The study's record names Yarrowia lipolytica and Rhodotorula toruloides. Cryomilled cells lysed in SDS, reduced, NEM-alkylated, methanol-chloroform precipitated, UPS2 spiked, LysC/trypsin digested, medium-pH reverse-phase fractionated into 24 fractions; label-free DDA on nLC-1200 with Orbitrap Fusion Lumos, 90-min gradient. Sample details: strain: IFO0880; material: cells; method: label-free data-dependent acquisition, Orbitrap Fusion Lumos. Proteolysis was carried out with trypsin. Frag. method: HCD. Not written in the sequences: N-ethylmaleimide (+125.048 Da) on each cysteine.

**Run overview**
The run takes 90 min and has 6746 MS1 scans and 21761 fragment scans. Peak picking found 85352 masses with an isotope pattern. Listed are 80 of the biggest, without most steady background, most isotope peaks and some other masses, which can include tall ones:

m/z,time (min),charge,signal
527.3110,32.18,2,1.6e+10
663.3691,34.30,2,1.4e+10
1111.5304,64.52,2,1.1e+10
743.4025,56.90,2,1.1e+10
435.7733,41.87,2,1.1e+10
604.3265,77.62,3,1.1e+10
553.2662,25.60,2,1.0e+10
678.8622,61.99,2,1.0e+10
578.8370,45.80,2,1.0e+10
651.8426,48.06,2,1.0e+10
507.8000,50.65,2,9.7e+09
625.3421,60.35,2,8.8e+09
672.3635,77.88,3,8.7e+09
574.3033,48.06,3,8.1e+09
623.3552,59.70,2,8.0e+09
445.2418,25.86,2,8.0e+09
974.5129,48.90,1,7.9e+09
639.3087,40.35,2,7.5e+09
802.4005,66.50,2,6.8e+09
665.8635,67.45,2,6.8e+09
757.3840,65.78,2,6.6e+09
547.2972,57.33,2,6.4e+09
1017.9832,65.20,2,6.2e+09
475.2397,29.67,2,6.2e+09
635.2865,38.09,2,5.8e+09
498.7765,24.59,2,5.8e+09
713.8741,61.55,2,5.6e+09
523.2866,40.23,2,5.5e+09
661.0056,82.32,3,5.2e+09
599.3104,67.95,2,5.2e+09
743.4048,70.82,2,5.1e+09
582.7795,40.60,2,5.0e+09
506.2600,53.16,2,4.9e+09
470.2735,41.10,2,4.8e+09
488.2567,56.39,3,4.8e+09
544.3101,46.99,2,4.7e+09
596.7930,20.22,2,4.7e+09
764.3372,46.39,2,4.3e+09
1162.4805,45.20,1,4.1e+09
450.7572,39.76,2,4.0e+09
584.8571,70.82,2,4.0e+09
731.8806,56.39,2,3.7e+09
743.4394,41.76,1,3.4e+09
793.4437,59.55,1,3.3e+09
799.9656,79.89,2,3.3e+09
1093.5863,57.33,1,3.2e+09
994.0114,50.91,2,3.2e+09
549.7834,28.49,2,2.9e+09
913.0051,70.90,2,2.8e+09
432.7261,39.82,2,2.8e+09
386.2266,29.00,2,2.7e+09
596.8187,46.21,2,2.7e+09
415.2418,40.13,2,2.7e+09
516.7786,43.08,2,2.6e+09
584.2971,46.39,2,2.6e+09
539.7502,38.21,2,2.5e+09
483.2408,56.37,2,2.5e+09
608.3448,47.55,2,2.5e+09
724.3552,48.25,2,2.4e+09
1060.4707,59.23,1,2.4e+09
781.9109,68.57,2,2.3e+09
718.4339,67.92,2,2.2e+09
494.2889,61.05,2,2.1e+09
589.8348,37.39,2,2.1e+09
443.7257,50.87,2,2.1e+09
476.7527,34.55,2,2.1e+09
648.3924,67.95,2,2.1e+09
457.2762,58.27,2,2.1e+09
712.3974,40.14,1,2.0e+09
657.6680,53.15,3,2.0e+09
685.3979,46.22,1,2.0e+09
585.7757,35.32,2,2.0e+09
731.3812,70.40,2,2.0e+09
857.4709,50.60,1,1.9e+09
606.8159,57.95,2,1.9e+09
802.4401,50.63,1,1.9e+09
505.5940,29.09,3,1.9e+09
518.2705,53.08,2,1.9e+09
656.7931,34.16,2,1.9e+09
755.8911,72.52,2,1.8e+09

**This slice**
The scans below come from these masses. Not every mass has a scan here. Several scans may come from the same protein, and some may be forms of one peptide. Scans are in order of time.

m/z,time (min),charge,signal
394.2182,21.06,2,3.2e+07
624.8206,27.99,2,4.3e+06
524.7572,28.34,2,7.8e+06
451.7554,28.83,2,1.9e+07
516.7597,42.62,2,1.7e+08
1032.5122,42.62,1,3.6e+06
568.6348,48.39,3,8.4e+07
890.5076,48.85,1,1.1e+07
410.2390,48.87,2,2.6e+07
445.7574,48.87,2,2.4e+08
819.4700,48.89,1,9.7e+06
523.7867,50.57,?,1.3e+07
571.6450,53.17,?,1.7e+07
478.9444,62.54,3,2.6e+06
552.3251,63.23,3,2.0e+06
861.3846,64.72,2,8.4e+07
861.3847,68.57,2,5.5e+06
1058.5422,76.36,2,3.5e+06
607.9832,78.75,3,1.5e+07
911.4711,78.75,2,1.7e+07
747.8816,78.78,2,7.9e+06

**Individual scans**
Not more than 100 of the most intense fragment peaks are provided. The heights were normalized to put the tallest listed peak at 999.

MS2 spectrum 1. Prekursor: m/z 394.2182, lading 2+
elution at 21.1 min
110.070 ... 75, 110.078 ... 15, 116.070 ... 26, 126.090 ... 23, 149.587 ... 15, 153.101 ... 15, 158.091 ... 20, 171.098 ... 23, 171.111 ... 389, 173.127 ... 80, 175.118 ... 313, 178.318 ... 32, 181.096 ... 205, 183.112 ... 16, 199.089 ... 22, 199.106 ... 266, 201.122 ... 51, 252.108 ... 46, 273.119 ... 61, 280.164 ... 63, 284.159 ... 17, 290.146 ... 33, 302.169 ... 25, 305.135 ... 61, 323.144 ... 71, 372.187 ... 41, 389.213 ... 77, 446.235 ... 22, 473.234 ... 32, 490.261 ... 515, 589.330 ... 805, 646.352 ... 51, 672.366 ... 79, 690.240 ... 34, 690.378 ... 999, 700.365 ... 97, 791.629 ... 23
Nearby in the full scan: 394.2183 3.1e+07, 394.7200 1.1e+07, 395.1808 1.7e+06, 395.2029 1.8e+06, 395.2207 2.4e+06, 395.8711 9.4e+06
ID: PTVTVDR
ID confidence: almost certain
Source protein: phenylalanine--tRNA ligase (FGENESH: predicted gene_3.437, A0A0K3CC46)
Fragment matches:
y1-NH3	158.091
a2	171.111
TV-CO internal	173.127
y1	175.118
b2-H2O	181.096
TV-H2O internal	183.112
b2	199.106
TV internal	201.122
y2-NH3	273.119
b3-H2O	280.164
TVT-H2O internal	284.159
y2	290.146
TVT internal	302.169
y3-NH3	372.187
y3	389.213
y4-NH3	473.234
y4	490.261
y5	589.330
y6-H2O	672.366
y6	690.378

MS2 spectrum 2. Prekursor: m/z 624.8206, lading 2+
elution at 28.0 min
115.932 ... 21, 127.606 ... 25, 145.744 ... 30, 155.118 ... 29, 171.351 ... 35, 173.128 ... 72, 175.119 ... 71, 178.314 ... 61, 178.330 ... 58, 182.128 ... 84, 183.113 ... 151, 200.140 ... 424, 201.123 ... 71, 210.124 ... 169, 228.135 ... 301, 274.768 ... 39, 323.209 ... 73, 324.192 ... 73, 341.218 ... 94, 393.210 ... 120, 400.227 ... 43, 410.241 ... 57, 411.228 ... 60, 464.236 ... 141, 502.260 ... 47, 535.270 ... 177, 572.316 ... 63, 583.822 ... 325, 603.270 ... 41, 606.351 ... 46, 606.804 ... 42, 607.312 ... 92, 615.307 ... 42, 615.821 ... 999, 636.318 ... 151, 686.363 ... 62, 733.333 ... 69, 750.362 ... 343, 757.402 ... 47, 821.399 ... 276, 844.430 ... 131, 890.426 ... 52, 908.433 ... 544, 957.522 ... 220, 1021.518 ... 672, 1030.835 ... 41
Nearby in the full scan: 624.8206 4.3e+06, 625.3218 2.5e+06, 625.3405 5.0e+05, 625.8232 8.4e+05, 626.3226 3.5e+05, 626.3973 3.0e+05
ID: QVLSANTAAM(ox)AR
ID confidence: almost certain
Source protein: BY PROTMAP: gi|472582732|gb|EMS20403.1| protein of heat shock protein Hsp70 family [Rhodosporidium toruloides NP11] gi|647401986|emb|CDR48293.1| RHTO0S17e00562g1_1 [Rhodosporidium toruloides] (FGENESH: predicted gene_13.127, A0A0K3CT81)
Fragment matches:
LS-CO internal	173.128
y1	175.119
LS-H2O internal	183.113
a2	200.140
LS internal	201.123
b2-H2O	210.124
b2	228.135
b3-H2O	323.209
b3-NH3	324.192
b3	341.218
b4-H2O	410.241
b4-NH3	411.228
y4	464.236
y10-H2O^2	502.260
y5	535.270
y6-CH4SO	572.316
parent-H2O^2	615.821
y6	636.318
y7-CH4SO	686.363
y7-NH3	733.333
y7	750.362
y8-CH4SO	757.402
y8	821.399
y9-CH4SO	844.430
y9-H2O	890.426
y9	908.433
y10-CH4SO	957.522
y10	1021.518

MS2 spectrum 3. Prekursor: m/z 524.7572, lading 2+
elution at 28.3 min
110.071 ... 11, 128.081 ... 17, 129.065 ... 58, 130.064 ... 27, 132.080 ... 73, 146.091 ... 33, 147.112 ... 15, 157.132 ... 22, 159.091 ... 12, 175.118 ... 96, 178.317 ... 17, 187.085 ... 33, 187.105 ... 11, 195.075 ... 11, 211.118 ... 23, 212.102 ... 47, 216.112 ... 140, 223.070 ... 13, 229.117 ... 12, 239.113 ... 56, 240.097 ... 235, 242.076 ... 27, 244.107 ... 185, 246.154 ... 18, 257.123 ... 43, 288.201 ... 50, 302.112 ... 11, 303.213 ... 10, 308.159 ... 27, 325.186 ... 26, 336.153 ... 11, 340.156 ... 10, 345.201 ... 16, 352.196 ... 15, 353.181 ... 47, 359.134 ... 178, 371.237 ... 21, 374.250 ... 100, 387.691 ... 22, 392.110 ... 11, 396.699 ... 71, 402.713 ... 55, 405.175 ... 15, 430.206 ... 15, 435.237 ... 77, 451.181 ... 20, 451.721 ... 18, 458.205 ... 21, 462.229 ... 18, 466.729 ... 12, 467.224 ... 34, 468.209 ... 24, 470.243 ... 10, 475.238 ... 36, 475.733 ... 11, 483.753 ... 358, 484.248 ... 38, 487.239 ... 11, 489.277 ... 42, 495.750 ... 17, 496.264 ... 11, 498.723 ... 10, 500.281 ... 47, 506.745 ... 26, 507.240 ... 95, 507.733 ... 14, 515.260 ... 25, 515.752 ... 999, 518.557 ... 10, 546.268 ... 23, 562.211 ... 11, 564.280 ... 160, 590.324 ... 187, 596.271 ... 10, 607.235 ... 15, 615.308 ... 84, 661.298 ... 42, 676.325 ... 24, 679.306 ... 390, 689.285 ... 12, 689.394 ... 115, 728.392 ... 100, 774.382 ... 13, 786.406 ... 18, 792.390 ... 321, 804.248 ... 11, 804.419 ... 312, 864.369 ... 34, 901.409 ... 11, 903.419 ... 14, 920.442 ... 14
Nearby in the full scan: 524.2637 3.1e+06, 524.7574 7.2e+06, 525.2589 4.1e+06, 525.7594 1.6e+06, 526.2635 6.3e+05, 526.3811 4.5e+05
ID: QQLDEM(ox)IR
ID confidence: almost certain
Source protein: BY PROTMAP: gi|472582732|gb|EMS20403.1| protein of heat shock protein Hsp70 family [Rhodosporidium toruloides NP11] gi|647401986|emb|CDR48293.1| RHTO0S17e00562g1_1 [Rhodosporidium toruloides] (FGENESH: predicted gene_13.127, A0A0K3CT81)
Fragment matches:
y1	175.118
LD internal	229.117
b2-H2O	239.113
b2-NH3	240.097
b2	257.123
y2	288.201
y5-CH4SO^2	308.159
y5^2	340.156
b3-H2O	352.196
b3-NH3	353.181
y3-CH4SO	371.237
y6-H2O^2	387.691
DEM(ox) internal	392.110
y6^2	396.699
y3	435.237
y7-H2O^2	451.721
b4-H2O	467.224
b4-NH3	468.209
y4-CH4SO	500.281
parent-H2O^2	515.752
y4-H2O	546.268
y4	564.280
b5-H2O	596.271
y5-CH4SO	615.308
y5-H2O	661.298
y5	679.306
y6-CH4SO	728.392
y6-H2O	774.382
y6	792.390
y7-NH3	903.419
y7	920.442

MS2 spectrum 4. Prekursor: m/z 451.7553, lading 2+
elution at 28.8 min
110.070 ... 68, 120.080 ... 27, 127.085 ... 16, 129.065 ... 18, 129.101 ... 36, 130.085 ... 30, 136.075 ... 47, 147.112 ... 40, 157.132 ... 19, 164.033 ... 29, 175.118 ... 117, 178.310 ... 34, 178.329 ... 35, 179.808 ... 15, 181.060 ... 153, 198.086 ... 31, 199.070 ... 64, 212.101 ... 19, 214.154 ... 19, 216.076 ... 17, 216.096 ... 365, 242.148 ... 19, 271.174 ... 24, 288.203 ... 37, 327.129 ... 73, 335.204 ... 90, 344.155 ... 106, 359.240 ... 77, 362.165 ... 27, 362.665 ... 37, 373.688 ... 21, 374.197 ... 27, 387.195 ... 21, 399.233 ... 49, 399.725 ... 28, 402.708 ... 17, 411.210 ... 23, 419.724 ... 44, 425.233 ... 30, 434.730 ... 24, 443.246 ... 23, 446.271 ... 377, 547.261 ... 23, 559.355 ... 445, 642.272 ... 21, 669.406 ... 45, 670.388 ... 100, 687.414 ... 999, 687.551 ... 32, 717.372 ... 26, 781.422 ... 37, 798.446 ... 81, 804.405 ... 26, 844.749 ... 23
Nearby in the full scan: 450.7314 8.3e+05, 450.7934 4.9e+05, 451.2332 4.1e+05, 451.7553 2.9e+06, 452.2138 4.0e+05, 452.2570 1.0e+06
ID: SQQLSALR
ID confidence: almost certain
Source protein: phenylalanine--tRNA ligase (FGENESH: predicted gene_3.437, A0A0K3CC46)
Fragment matches:
y1	175.118
b2-H2O	198.086
b2-NH3	199.070
QL-CO internal	214.154
b2	216.096
QL internal	242.148
y2-NH3	271.174
y2	288.203
b3-NH3	327.129
y6-H2O^2	335.204
b3	344.155
y3	359.240
y7-H2O^2	399.233
y7-NH3^2	399.725
parent-NH3^2	443.246
y4	446.271
y5	559.355
y6-H2O	669.406
y6-NH3	670.388
y6	687.414
y7-NH3	798.446

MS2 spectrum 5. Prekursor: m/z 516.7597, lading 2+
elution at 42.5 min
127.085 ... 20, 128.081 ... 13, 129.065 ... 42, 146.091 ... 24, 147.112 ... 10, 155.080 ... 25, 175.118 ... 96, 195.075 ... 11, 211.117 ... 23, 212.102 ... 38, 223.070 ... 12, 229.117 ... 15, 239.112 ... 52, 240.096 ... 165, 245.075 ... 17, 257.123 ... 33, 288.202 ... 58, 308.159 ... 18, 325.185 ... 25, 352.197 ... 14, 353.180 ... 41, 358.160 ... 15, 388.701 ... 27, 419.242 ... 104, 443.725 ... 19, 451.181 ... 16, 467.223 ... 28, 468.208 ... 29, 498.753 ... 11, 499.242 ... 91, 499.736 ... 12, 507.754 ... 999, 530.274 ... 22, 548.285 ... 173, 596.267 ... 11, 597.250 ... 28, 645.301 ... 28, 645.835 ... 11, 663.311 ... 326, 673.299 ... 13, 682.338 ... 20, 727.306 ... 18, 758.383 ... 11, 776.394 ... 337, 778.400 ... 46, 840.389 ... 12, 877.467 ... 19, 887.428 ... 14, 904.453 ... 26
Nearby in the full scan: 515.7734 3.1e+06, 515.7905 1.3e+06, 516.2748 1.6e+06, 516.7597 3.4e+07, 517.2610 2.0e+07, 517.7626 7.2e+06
Relative to scan 3, this peptide measures about 16.00 Da lighter. The peaks in common include that scan's b2, y1 and y2. Shifted by that mass, divided by the ion's charge: that scan's y3 to 419.242, y4 to 548.285, y5 to 663.311, y6 to 776.394, y6^2 to 388.701.
ID: QQLDEMIR
ID confidence: almost certain
Source protein: BY PROTMAP: gi|472582732|gb|EMS20403.1| protein of heat shock protein Hsp70 family [Rhodosporidium toruloides NP11] gi|647401986|emb|CDR48293.1| RHTO0S17e00562g1_1 [Rhodosporidium toruloides] (FGENESH: predicted gene_13.127, A0A0K3CT81)
Fragment matches:
y1	175.118
LD internal	229.117
b2-H2O	239.112
b2-NH3	240.096
DE internal	245.075
b2	257.123
y2	288.202
b3-H2O	352.197
b3-NH3	353.180
LDE internal	358.160
y6^2	388.701
y3	419.242
y7-H2O^2	443.725
b4-H2O	467.223
b4-NH3	468.208
parent-H2O^2	507.754
y4-H2O	530.274
y4	548.285
b5-H2O	596.267
b5-NH3	597.250
y5-H2O	645.301
y5	663.311
b6-H2O	727.306
y6-H2O	758.383
y6	776.394
b7-H2O	840.389
y7-NH3	887.428
y7	904.453

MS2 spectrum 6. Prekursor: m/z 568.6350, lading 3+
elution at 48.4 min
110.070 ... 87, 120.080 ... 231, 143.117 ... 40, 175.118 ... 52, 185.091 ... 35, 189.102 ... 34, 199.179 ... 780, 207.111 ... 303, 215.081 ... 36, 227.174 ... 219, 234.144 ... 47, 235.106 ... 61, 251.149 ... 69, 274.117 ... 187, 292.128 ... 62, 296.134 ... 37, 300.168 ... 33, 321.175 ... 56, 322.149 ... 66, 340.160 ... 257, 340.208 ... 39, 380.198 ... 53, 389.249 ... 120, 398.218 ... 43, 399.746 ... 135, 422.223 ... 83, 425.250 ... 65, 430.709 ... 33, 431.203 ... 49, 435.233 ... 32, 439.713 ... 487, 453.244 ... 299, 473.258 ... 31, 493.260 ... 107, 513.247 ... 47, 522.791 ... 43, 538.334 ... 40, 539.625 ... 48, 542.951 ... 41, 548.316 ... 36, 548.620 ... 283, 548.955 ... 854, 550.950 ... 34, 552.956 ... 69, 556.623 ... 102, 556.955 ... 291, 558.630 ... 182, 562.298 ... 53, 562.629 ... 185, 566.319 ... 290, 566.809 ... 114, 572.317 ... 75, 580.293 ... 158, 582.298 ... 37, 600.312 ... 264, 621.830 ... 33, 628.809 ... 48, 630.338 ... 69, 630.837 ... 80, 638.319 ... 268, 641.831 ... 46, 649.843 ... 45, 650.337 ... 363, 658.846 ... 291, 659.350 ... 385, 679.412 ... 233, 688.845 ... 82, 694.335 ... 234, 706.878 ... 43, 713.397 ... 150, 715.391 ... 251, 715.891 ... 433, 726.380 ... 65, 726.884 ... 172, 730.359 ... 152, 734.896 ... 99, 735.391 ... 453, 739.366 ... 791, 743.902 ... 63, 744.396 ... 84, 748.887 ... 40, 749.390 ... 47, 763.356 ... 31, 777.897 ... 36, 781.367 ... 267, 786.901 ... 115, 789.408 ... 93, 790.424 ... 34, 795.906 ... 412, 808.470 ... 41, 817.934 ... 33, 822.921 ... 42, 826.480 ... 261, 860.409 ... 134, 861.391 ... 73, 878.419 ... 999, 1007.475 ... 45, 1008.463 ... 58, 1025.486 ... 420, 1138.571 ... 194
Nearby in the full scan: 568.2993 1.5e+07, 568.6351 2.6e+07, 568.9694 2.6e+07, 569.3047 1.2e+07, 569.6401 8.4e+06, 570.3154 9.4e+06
ID: IITTHLFPSNSATSSK
ID confidence: almost certain
Source protein: BY PROTMAP: gi|472582732|gb|EMS20403.1| protein of heat shock protein Hsp70 family [Rhodosporidium toruloides NP11] gi|647401986|emb|CDR48293.1| RHTO0S17e00562g1_1 [Rhodosporidium toruloides] (FGENESH: predicted gene_13.127, A0A0K3CT81)
Fragment matches:
Imm-H	110.070
Imm-F	120.080
PS internal	185.091
a2	199.179
b2	227.174
y2	234.144
HL internal	251.149
y3	321.175
TTH-H2O internal	322.149
TTH internal	340.160
b6^2	340.208
HLF internal	398.218
y4	422.223
y9-H2O^2	430.709
y9-NH3^2	431.203
y9^2	439.713
ITTH internal	453.244
y5	493.260
y10^2	513.247
b5-H2O	548.316
parent-H2O^3	562.629
y6	580.293
y12^2	638.319
b6	679.412
y13^2	688.845
y7	694.335
y14-H2O^2	730.359
y14^2	739.366
y8-H2O	763.356
y8	781.367
y15-H2O^2	786.901
y15^2	795.906
b7-H2O	808.470
b7	826.480
y9-H2O	860.409
y9-NH3	861.391
y9	878.419
y10-H2O	1007.475
y10-NH3	1008.463
y10	1025.486
y11	1138.571

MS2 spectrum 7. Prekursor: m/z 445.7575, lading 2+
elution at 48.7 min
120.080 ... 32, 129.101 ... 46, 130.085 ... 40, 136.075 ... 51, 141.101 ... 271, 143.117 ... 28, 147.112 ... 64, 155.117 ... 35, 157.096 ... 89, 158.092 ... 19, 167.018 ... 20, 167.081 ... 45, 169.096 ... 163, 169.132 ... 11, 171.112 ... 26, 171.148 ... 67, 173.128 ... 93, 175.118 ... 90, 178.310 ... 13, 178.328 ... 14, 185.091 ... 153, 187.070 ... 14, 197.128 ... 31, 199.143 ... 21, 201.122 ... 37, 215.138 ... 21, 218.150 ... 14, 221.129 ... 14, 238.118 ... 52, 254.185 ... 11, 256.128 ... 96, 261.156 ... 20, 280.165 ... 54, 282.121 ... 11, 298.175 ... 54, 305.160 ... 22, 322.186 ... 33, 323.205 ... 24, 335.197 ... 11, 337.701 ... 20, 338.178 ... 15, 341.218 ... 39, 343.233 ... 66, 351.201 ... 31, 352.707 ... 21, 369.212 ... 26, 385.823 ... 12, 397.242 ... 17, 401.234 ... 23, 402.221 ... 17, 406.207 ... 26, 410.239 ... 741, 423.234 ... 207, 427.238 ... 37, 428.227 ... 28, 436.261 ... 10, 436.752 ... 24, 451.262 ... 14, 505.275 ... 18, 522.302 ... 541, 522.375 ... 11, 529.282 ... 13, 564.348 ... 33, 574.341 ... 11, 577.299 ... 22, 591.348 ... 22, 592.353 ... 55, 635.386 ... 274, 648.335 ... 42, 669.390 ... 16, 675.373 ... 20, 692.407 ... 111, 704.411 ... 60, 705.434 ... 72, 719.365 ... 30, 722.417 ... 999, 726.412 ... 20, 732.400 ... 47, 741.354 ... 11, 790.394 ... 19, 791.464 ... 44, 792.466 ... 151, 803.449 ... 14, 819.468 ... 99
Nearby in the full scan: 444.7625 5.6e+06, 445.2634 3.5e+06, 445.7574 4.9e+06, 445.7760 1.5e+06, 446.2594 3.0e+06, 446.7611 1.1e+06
ID: APSIVTFR
ID confidence: almost certain
Source protein: BY PROTMAP: gi|472582732|gb|EMS20403.1| protein of heat shock protein Hsp70 family [Rhodosporidium toruloides NP11] gi|647401986|emb|CDR48293.1| RHTO0S17e00562g1_1 [Rhodosporidium toruloides] (FGENESH: predicted gene_13.127, A0A0K3CT81)
Fragment matches:
Imm-F	120.080
a2	141.101
PS-CO internal	157.096
y1-NH3	158.092
PS-H2O internal	167.081
b2	169.096
SI-CO internal	173.128
y1	175.118
PS internal	185.091
SI internal	201.122
b3-H2O	238.118
b3	256.128
PSI-H2O internal	280.165
PSI internal	298.175
y2-NH3	305.160
y2	322.186
a4	341.218
b4-H2O	351.201
y6-H2O^2	352.707
b4	369.212
PSIV internal	397.242
y7-H2O^2	401.234
y3-NH3	406.207
y7^2	410.239
y3	423.234
parent-H2O^2	436.752
y4-NH3	505.275
y4	522.302
y5	635.386
y6-H2O	704.411
y6	722.417
y7	819.468

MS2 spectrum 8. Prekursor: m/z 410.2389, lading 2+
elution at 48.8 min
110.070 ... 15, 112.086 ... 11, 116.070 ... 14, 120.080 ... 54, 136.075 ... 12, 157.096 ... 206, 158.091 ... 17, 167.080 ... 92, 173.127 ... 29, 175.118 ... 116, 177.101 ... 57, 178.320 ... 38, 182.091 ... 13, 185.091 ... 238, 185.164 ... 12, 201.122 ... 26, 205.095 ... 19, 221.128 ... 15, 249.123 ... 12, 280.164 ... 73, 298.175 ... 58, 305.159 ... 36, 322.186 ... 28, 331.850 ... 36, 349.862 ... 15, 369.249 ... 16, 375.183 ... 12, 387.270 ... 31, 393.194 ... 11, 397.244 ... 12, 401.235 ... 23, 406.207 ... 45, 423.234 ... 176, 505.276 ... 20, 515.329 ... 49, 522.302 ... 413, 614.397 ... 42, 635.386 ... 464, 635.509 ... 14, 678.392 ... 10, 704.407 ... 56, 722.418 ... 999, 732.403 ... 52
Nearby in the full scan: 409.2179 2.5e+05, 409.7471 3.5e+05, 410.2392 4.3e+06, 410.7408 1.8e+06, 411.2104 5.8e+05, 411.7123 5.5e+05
Against scan 7, this peptide measures about 71.04 Da lighter. The two peak together, so the shorter may have broken off the longer in the ion source. Recurring here: scan 7's y1, y2, y3, y4, y5 and y6. Moved by the same mass: scan 7's b3 to 185.091 (b2 here), b4 to 298.175 (b3 here).
ID: PSIVTFR
ID confidence: almost certain
Source protein: BY PROTMAP: gi|472582732|gb|EMS20403.1| protein of heat shock protein Hsp70 family [Rhodosporidium toruloides NP11] gi|647401986|emb|CDR48293.1| RHTO0S17e00562g1_1 [Rhodosporidium toruloides] (FGENESH: predicted gene_13.127, A0A0K3CT81)
Fragment matches:
Imm-R-NH3	112.086
Imm-F	120.080
a2	157.096
y1-NH3	158.091
b2-H2O	167.080
SI-CO internal	173.127
y1	175.118
b2	185.091
SI internal	201.122
TF-CO internal	221.128
TF internal	249.123
b3-H2O	280.164
b3	298.175
y2-NH3	305.159
y2	322.186
a4	369.249
b4	397.244
parent-H2O^2	401.235
y3-NH3	406.207
y3	423.234
y4-NH3	505.276
y4	522.302
y5	635.386
y6-H2O	704.407
y6	722.418

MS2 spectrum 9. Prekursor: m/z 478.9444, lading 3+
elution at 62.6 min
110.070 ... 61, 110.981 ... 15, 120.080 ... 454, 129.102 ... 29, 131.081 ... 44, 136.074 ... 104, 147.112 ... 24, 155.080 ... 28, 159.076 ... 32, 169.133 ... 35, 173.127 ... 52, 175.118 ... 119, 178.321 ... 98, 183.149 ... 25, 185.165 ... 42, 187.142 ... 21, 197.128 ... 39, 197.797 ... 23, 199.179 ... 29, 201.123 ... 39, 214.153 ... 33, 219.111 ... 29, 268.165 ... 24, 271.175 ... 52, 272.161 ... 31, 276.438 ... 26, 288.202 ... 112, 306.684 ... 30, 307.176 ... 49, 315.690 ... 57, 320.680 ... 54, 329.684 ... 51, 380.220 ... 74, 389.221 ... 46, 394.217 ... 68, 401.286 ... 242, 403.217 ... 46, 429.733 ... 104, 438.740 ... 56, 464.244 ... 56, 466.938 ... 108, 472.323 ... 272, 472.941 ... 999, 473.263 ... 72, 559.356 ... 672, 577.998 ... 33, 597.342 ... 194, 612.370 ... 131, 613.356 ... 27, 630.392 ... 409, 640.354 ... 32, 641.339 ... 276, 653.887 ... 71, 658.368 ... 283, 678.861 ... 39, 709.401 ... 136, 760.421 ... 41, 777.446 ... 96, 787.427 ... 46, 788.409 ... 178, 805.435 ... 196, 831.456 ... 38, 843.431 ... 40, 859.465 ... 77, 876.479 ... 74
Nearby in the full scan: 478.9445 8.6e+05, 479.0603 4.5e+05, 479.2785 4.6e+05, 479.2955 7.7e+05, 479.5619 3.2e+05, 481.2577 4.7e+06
ID: QIRPYFASAILR
ID confidence: almost certain
Source protein: phenylalanine--tRNA ligase (FGENESH: predicted gene_3.437, A0A0K3CC46)
Fragment matches:
Imm-F	120.080
AS-CO internal	131.081
Imm-Y	136.074
AS internal	159.076
y1	175.118
a2	214.153
FA internal	219.111
y2-NH3	271.175
SAI internal	272.161
y2	288.202
b5-H2O^2	320.680
b5^2	329.684
b6-H2O^2	394.217
y3	401.286
b6^2	403.217
b7-H2O^2	429.733
b7^2	438.740
y4	472.323
parent-H2O^3	472.941
parent-NH3^3	473.263
y5	559.356
y10^2	597.342
y6	630.392
b5-H2O	640.354
b5-NH3	641.339
y11^2	653.887
b5	658.368
b6-H2O	787.427
b6-NH3	788.409
b6	805.435
b7	876.479

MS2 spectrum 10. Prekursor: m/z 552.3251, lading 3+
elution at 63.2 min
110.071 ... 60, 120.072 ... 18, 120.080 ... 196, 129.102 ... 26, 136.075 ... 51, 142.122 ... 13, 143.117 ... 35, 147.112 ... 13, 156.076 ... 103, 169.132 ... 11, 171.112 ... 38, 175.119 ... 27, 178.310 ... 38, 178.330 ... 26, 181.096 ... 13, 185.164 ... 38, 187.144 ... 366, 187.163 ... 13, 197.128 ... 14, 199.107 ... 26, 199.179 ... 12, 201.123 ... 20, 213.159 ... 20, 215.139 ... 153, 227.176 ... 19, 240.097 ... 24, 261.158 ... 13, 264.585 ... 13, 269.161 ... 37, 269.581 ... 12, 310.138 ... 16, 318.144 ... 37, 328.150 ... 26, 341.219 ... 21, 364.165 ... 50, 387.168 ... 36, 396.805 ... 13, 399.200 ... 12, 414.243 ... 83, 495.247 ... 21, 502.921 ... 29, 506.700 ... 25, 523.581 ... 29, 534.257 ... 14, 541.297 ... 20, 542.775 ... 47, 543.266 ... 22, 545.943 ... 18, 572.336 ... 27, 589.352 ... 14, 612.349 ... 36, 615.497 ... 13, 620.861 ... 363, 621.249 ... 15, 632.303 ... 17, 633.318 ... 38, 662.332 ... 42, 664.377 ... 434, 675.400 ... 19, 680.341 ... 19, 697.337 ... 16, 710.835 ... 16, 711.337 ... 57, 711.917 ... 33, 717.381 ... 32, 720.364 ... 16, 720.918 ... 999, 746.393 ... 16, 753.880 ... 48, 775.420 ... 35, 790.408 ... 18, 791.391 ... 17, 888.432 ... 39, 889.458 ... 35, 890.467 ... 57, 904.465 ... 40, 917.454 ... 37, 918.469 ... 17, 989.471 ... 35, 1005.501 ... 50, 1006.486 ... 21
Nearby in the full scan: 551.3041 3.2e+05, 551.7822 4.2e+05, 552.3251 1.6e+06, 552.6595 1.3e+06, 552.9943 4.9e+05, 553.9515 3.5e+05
ID: TILSPPLTSRPFVAR
ID confidence: highly likely
Source protein: phenylalanine--tRNA ligase (FGENESH: predicted gene_3.437, A0A0K3CC46)
Fragment matches:
Imm-F	120.080
VA-CO internal	143.117
VA internal	171.112
y1	175.119
a2	187.144
b2-H2O	197.128
IL-CO internal	199.179
LS internal	201.123
b2	215.139
IL internal	227.176
y10^2	572.336
y11-NH3^2	612.349
y11^2	620.861
y12^2	664.377
y13-H2O^2	711.917
y13^2	720.918

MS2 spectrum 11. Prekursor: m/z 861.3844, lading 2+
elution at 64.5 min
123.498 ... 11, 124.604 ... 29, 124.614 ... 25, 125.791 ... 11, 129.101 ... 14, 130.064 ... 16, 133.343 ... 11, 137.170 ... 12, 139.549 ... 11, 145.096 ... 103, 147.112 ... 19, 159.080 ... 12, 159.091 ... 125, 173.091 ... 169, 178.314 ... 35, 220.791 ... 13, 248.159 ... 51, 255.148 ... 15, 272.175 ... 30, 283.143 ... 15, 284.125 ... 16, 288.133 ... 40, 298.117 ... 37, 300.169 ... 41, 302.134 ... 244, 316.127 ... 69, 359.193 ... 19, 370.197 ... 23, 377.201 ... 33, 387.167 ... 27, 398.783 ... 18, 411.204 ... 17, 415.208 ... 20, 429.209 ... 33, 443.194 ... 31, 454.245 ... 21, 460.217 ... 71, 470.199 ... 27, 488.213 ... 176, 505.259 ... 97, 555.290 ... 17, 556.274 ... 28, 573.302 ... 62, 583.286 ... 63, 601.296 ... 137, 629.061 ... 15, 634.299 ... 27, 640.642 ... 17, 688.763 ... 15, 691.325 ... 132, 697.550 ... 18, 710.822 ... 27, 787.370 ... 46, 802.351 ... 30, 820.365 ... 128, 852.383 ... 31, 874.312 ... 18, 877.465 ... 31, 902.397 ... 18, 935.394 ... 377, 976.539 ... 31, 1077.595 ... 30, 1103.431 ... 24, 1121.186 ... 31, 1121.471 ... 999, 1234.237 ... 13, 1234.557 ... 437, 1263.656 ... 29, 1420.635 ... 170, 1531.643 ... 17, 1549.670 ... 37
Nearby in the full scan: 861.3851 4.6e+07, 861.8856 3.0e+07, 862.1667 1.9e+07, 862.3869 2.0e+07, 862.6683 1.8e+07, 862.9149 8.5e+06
ID: TAEWLWDEGEGAETK
ID confidence: almost certain
Source protein: BY PROTMAP: gi|472582732|gb|EMS20403.1| protein of heat shock protein Hsp70 family [Rhodosporidium toruloides NP11] gi|647401986|emb|CDR48293.1| RHTO0S17e00562g1_1 [Rhodosporidium toruloides] (FGENESH: predicted gene_13.127, A0A0K3CT81)
Fragment matches:
y1-H2O	129.101
a2	145.096
y1	147.112
Imm-W	159.091
b2	173.091
y2	248.159
WL-CO internal	272.175
b3-H2O	284.125
EW-CO internal	288.133
EW-H2O internal	298.117
WL internal	300.169
b3	302.134
EW internal	316.127
y3-H2O	359.193
y3	377.201
AEW internal	387.167
EWL-H2O internal	411.204
EWL internal	429.209
a4	460.217
b4-H2O	470.199
b4	488.213
y5	505.259
a5	573.302
b5-H2O	583.286
b5	601.296
y6	634.299
y7	691.325
y12^2	710.822
b6	787.370
y8-H2O	802.351
y8	820.365
parent-H2O^2	852.383
b7	902.397
y9	935.394
y10	1121.471
y11	1234.557
y12	1420.635
y13-H2O	1531.643
y13	1549.670

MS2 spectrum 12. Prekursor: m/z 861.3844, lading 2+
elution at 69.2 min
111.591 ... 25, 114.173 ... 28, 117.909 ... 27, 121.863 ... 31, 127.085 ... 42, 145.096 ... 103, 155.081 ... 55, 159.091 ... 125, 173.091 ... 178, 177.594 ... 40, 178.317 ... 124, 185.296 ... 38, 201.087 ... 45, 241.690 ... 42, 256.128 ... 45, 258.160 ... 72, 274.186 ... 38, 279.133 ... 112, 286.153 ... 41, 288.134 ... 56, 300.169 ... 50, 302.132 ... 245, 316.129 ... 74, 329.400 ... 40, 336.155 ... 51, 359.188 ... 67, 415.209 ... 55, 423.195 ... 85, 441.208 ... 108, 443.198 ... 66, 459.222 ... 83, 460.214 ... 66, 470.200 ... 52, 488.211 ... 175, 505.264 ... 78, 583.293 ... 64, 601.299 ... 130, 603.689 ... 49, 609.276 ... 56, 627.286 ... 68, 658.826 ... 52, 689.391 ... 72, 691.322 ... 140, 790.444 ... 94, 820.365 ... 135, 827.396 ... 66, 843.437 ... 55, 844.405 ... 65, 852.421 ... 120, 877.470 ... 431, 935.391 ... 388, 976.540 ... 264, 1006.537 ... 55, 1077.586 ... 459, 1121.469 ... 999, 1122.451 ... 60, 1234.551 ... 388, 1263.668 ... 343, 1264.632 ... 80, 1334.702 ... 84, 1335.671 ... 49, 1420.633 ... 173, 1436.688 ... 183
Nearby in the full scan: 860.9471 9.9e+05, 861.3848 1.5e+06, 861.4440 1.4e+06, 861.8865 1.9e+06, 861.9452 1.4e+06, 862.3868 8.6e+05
Same precursor as scan 11, but 5 min later. Shared peaks include scan 11's b5, y5, y7, y8, y9, y10, y11 and y12.
ID: TAEWLWDEGEGAETK
ID confidence: almost certain
Source protein: BY PROTMAP: gi|472582732|gb|EMS20403.1| protein of heat shock protein Hsp70 family [Rhodosporidium toruloides NP11] gi|647401986|emb|CDR48293.1| RHTO0S17e00562g1_1 [Rhodosporidium toruloides] (FGENESH: predicted gene_13.127, A0A0K3CT81)
Fragment matches:
a2	145.096
b2-H2O	155.081
Imm-W	159.091
b2	173.091
AE internal	201.087
EW-CO internal	288.134
WL internal	300.169
b3	302.132
EW internal	316.129
y3-H2O	359.188
a4	460.214
b4-H2O	470.200
b4	488.211
y5	505.264
b5	601.299
y7	691.322
y8	820.365
y9	935.391
y10	1121.469
y11	1234.551
y12	1420.633

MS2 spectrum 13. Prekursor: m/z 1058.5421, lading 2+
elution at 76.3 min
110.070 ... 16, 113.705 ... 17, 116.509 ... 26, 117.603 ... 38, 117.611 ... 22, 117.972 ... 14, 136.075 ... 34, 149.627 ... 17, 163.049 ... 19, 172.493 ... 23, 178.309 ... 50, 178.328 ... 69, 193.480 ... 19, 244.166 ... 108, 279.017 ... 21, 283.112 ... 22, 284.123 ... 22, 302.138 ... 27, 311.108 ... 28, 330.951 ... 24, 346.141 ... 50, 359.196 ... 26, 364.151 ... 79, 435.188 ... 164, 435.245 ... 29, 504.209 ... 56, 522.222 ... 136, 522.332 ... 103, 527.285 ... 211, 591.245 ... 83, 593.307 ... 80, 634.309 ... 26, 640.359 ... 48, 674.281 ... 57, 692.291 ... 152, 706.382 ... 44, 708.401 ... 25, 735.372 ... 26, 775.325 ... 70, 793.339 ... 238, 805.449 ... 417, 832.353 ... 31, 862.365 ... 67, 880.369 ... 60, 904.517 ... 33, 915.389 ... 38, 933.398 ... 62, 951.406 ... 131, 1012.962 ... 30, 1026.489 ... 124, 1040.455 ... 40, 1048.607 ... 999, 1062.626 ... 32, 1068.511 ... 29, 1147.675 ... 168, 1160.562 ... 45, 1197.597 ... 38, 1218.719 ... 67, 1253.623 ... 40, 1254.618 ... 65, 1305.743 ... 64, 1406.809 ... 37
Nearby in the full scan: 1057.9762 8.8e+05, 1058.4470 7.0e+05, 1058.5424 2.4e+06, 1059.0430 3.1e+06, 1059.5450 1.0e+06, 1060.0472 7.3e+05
ID: (ac)-ASYASSTTSAVPPTLLPADPK
ID confidence: almost certain
Source protein: phenylalanine--tRNA ligase (FGENESH: predicted gene_3.437, A0A0K3CC46)
Fragment matches:
Imm-Y	136.075
y2	244.166
PAD internal	284.123
b3-H2O	346.141
y3	359.196
b3	364.151
b4	435.188
b5-H2O	504.209
b5	522.222
PPTLL internal	522.332
y5	527.285
b6-H2O	591.245
b7-H2O	692.291
b8-H2O	793.339
b9-H2O	880.369
b10-H2O	951.406
y10	1048.607
y11	1147.675
y12	1218.719
y13	1305.743

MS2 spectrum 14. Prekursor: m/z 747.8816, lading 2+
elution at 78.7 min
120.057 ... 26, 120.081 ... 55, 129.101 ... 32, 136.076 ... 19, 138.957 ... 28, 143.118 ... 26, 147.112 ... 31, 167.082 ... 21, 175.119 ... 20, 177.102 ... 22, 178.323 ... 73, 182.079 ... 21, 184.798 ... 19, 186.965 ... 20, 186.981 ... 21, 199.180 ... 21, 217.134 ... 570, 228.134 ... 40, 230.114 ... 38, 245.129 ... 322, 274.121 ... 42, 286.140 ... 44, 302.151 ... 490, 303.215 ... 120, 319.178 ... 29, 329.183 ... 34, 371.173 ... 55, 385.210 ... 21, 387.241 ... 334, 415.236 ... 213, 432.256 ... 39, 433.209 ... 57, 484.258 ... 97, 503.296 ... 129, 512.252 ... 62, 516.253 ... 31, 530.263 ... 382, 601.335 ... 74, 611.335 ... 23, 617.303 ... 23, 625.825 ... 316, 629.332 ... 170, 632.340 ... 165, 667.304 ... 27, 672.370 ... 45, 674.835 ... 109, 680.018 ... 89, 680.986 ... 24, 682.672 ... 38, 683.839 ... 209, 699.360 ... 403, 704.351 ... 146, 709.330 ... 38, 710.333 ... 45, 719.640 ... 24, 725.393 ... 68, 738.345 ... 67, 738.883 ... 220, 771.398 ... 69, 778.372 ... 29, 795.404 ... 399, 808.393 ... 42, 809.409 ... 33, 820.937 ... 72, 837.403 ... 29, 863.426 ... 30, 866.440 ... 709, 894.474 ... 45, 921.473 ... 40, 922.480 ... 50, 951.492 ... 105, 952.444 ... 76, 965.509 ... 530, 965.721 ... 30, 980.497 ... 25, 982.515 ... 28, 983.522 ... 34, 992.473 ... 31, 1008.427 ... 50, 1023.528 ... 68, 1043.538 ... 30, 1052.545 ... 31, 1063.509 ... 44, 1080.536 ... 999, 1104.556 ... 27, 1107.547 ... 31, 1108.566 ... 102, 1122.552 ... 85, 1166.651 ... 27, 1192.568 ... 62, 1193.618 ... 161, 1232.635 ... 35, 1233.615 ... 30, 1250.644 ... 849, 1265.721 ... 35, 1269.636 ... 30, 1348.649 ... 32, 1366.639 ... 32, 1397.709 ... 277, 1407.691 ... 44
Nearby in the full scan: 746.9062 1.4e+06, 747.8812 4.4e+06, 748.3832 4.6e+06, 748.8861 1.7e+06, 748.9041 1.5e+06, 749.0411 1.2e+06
ID: PFGIDVAYEAERK
ID confidence: almost certain
Source protein: BY PROTMAP: gi|472582732|gb|EMS20403.1| protein of heat shock protein Hsp70 family [Rhodosporidium toruloides NP11] gi|647401986|emb|CDR48293.1| RHTO0S17e00562g1_1 [Rhodosporidium toruloides] (FGENESH: predicted gene_13.127, A0A0K3CT81)
Fragment matches:
Imm-F	120.081
y1-H2O	129.101
Imm-Y	136.076
y1	147.112
a2	217.134
b2	245.129
GID internal	286.140
b3	302.151
y2	303.215
GIDV internal	385.210
a4	387.241
b4	415.236
y3	432.256
FGID internal	433.209
y4	503.296
b5-H2O	512.252
b5	530.263
a6	601.335
y11^2	625.825
b6	629.332
y5	632.340
b12^2	674.835
y12^2	699.360
parent-H2O^2	738.883
y6-NH3	778.372
y6	795.404
b8	863.426
y7	866.440
y8	965.509
b9	992.473
b10	1063.509
y9	1080.536
b11	1192.568
y10	1193.618
y11-H2O	1232.635
y11-NH3	1233.615
y11	1250.644
b12	1348.649
y12	1397.709

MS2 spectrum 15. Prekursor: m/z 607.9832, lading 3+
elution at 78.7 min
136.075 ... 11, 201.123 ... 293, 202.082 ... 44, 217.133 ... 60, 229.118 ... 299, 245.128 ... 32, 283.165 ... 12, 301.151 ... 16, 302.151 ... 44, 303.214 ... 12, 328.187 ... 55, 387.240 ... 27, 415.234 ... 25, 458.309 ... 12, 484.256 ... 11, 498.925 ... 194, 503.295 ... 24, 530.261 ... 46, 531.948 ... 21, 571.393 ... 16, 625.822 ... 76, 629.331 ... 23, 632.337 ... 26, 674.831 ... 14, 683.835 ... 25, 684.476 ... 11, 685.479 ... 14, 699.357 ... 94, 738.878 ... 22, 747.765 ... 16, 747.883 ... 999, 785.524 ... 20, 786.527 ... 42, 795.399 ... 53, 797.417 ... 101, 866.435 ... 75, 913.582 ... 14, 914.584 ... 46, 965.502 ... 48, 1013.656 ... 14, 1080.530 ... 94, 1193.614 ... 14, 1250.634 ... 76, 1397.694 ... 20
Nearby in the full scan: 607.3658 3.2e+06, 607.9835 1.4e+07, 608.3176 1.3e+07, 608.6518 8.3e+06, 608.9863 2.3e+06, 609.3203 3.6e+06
Against scan 14, the neutral mass is about 327.18 Da heavier. The two peak together, so the shorter may have broken off the longer in the ion source. Recurring here: scan 14's y7, y8, y9, y10, y11, y11^2, y12 and y12^2. Shifted by that mass: that scan's b3 to 629.331 (b6 here).
ID: DLVPFGIDVAYEAERK
ID confidence: almost certain
Source protein: BY PROTMAP: gi|472582732|gb|EMS20403.1| protein of heat shock protein Hsp70 family [Rhodosporidium toruloides NP11] gi|647401986|emb|CDR48293.1| RHTO0S17e00562g1_1 [Rhodosporidium toruloides] (FGENESH: predicted gene_13.127, A0A0K3CT81)
Fragment matches:
Imm-Y	136.075
a2	201.123
PF-CO internal	217.133
b2	229.118
PF internal	245.128
PFG internal	302.151
y2	303.214
b3	328.187
y3-NH3	415.234
y13^3	498.925
y4	503.295
PFGID internal	530.261
y14^3	531.948
y11^2	625.822
b6	629.331
y5	632.337
y12^2	699.357
y13-H2O^2	738.878
y13^2	747.883
y6	795.399
y14^2	797.417
y7	866.435
y8	965.502
y9	1080.530
y10	1193.614
y11	1250.634
y12	1397.694
Likely interfering peptide: SNVQTILAVLR, 2+, precursor 607.37. Ions: b2 202.082, b3 301.151, y4 458.309, y5 571.393, y6 684.476, y7 785.524, y8 913.582

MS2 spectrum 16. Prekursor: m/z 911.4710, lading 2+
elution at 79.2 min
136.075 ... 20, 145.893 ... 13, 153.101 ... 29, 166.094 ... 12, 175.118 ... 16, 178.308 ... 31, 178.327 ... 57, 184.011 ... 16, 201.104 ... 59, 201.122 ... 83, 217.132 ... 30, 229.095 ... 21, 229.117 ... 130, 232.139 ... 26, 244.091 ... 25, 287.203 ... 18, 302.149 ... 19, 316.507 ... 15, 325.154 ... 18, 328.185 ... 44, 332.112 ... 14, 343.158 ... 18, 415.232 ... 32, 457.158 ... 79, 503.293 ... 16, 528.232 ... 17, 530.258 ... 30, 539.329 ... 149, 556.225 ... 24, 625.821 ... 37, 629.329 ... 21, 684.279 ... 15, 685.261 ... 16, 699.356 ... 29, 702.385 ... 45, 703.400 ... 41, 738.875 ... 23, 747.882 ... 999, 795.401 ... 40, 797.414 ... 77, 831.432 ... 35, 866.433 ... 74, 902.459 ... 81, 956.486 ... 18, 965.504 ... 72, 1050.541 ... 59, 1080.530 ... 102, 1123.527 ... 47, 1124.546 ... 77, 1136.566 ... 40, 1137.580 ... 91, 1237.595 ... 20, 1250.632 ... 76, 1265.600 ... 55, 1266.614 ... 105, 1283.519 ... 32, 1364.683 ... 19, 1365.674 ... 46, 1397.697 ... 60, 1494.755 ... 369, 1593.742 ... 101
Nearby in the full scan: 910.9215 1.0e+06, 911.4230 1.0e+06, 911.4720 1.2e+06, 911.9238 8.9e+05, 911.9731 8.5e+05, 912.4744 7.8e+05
Same neutral mass as scan 15, in a different charge state and at about the same time. Shared peaks include that scan's y8, y9, y11, y11^2, y12, y12^2, y13^2 and y14^2.
ID: DLVPFGIDVAYEAERK
ID confidence: almost certain
Source protein: BY PROTMAP: gi|472582732|gb|EMS20403.1| protein of heat shock protein Hsp70 family [Rhodosporidium toruloides NP11] gi|647401986|emb|CDR48293.1| RHTO0S17e00562g1_1 [Rhodosporidium toruloides] (FGENESH: predicted gene_13.127, A0A0K3CT81)
Fragment matches:
Imm-Y	136.075
a2	201.122
b2	229.117
PFG internal	302.149
b3	328.185
y3-NH3	415.232
y4	503.293
PFGID internal	530.258
y11^2	625.821
b6	629.329
y12^2	699.356
y13-H2O^2	738.875
y13^2	747.882
y6	795.401
y14^2	797.414
y7	866.433
parent-H2O^2	902.459
y8	965.504
y9	1080.530
y11	1250.632
y12	1397.697
y13	1494.755

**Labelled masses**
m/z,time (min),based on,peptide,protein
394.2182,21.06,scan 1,PTVTVDR,phenylalanine--tRNA ligase (A0A0K3CC46)
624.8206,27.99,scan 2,QVLSANTAAM(ox)AR,BY PROTMAP: gi|472582732|gb|EMS20403.1| protein of heat shock protein Hsp70 family [Rhodosporidium toruloides NP11] gi|647401986|emb|CDR48293.1| RHTO0S17e00562g1_1 [Rhodosporidium toruloides] (A0A0K3CT81)
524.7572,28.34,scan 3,QQLDEM(ox)IR,BY PROTMAP: gi|472582732|gb|EMS20403.1| protein of heat shock protein Hsp70 family [Rhodosporidium toruloides NP11] gi|647401986|emb|CDR48293.1| RHTO0S17e00562g1_1 [Rhodosporidium toruloides] (A0A0K3CT81)
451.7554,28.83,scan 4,SQQLSALR,phenylalanine--tRNA ligase (A0A0K3CC46)
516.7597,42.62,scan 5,QQLDEMIR,BY PROTMAP: gi|472582732|gb|EMS20403.1| protein of heat shock protein Hsp70 family [Rhodosporidium toruloides NP11] gi|647401986|emb|CDR48293.1| RHTO0S17e00562g1_1 [Rhodosporidium toruloides] (A0A0K3CT81)
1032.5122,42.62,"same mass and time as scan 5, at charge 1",QQLDEMIR,BY PROTMAP: gi|472582732|gb|EMS20403.1| protein of heat shock protein Hsp70 family [Rhodosporidium toruloides NP11] gi|647401986|emb|CDR48293.1| RHTO0S17e00562g1_1 [Rhodosporidium toruloides] (A0A0K3CT81)
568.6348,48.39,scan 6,IITTHLFPSNSATSSK,BY PROTMAP: gi|472582732|gb|EMS20403.1| protein of heat shock protein Hsp70 family [Rhodosporidium toruloides NP11] gi|647401986|emb|CDR48293.1| RHTO0S17e00562g1_1 [Rhodosporidium toruloides] (A0A0K3CT81)
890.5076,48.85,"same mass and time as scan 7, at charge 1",APSIVTFR,BY PROTMAP: gi|472582732|gb|EMS20403.1| protein of heat shock protein Hsp70 family [Rhodosporidium toruloides NP11] gi|647401986|emb|CDR48293.1| RHTO0S17e00562g1_1 [Rhodosporidium toruloides] (A0A0K3CT81)
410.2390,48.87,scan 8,PSIVTFR,BY PROTMAP: gi|472582732|gb|EMS20403.1| protein of heat shock protein Hsp70 family [Rhodosporidium toruloides NP11] gi|647401986|emb|CDR48293.1| RHTO0S17e00562g1_1 [Rhodosporidium toruloides] (A0A0K3CT81)
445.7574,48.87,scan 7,APSIVTFR,BY PROTMAP: gi|472582732|gb|EMS20403.1| protein of heat shock protein Hsp70 family [Rhodosporidium toruloides NP11] gi|647401986|emb|CDR48293.1| RHTO0S17e00562g1_1 [Rhodosporidium toruloides] (A0A0K3CT81)
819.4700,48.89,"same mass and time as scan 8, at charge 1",PSIVTFR,BY PROTMAP: gi|472582732|gb|EMS20403.1| protein of heat shock protein Hsp70 family [Rhodosporidium toruloides NP11] gi|647401986|emb|CDR48293.1| RHTO0S17e00562g1_1 [Rhodosporidium toruloides] (A0A0K3CT81)
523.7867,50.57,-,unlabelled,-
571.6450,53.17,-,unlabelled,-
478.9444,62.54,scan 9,QIRPYFASAILR,phenylalanine--tRNA ligase (A0A0K3CC46)
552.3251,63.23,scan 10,TILSPPLTSRPFVAR,phenylalanine--tRNA ligase (A0A0K3CC46)
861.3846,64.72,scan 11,TAEWLWDEGEGAETK,BY PROTMAP: gi|472582732|gb|EMS20403.1| protein of heat shock protein Hsp70 family [Rhodosporidium toruloides NP11] gi|647401986|emb|CDR48293.1| RHTO0S17e00562g1_1 [Rhodosporidium toruloides] (A0A0K3CT81)
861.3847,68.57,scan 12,TAEWLWDEGEGAETK,BY PROTMAP: gi|472582732|gb|EMS20403.1| protein of heat shock protein Hsp70 family [Rhodosporidium toruloides NP11] gi|647401986|emb|CDR48293.1| RHTO0S17e00562g1_1 [Rhodosporidium toruloides] (A0A0K3CT81)
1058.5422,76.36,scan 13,(ac)-ASYASSTTSAVPPTLLPADPK,phenylalanine--tRNA ligase (A0A0K3CC46)
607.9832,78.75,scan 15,DLVPFGIDVAYEAERK,BY PROTMAP: gi|472582732|gb|EMS20403.1| protein of heat shock protein Hsp70 family [Rhodosporidium toruloides NP11] gi|647401986|emb|CDR48293.1| RHTO0S17e00562g1_1 [Rhodosporidium toruloides] (A0A0K3CT81)
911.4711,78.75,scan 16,DLVPFGIDVAYEAERK,BY PROTMAP: gi|472582732|gb|EMS20403.1| protein of heat shock protein Hsp70 family [Rhodosporidium toruloides NP11] gi|647401986|emb|CDR48293.1| RHTO0S17e00562g1_1 [Rhodosporidium toruloides] (A0A0K3CT81)
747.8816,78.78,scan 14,PFGIDVAYEAERK,BY PROTMAP: gi|472582732|gb|EMS20403.1| protein of heat shock protein Hsp70 family [Rhodosporidium toruloides NP11] gi|647401986|emb|CDR48293.1| RHTO0S17e00562g1_1 [Rhodosporidium toruloides] (A0A0K3CT81)

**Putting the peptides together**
- Scans 1, 4, 9, 10 and 13: 5 peptides of phenylalanine--tRNA ligase (FGENESH: predicted gene_3.437, A0A0K3CC46). These scans cover residues 2-22, 30-37, 446-452, 552-563 and 738-752 of its 1136 residues.
- Scans 2, 3, 5, 6, 7, 8, 11, 12, 14, 15 and 16: 8 peptides of BY PROTMAP: gi|472582732|gb|EMS20403.1| protein of heat shock protein Hsp70 family [Rhodosporidium toruloides NP11] gi|647401986|emb|CDR48293.1| RHTO0S17e00562g1_1 [Rhodosporidium toruloides] (FGENESH: predicted gene_13.127, A0A0K3CT81). These scans cover residues 70-77, 326-337, 447-462, 469-484, 622-629 and 721-735 of its 891 residues.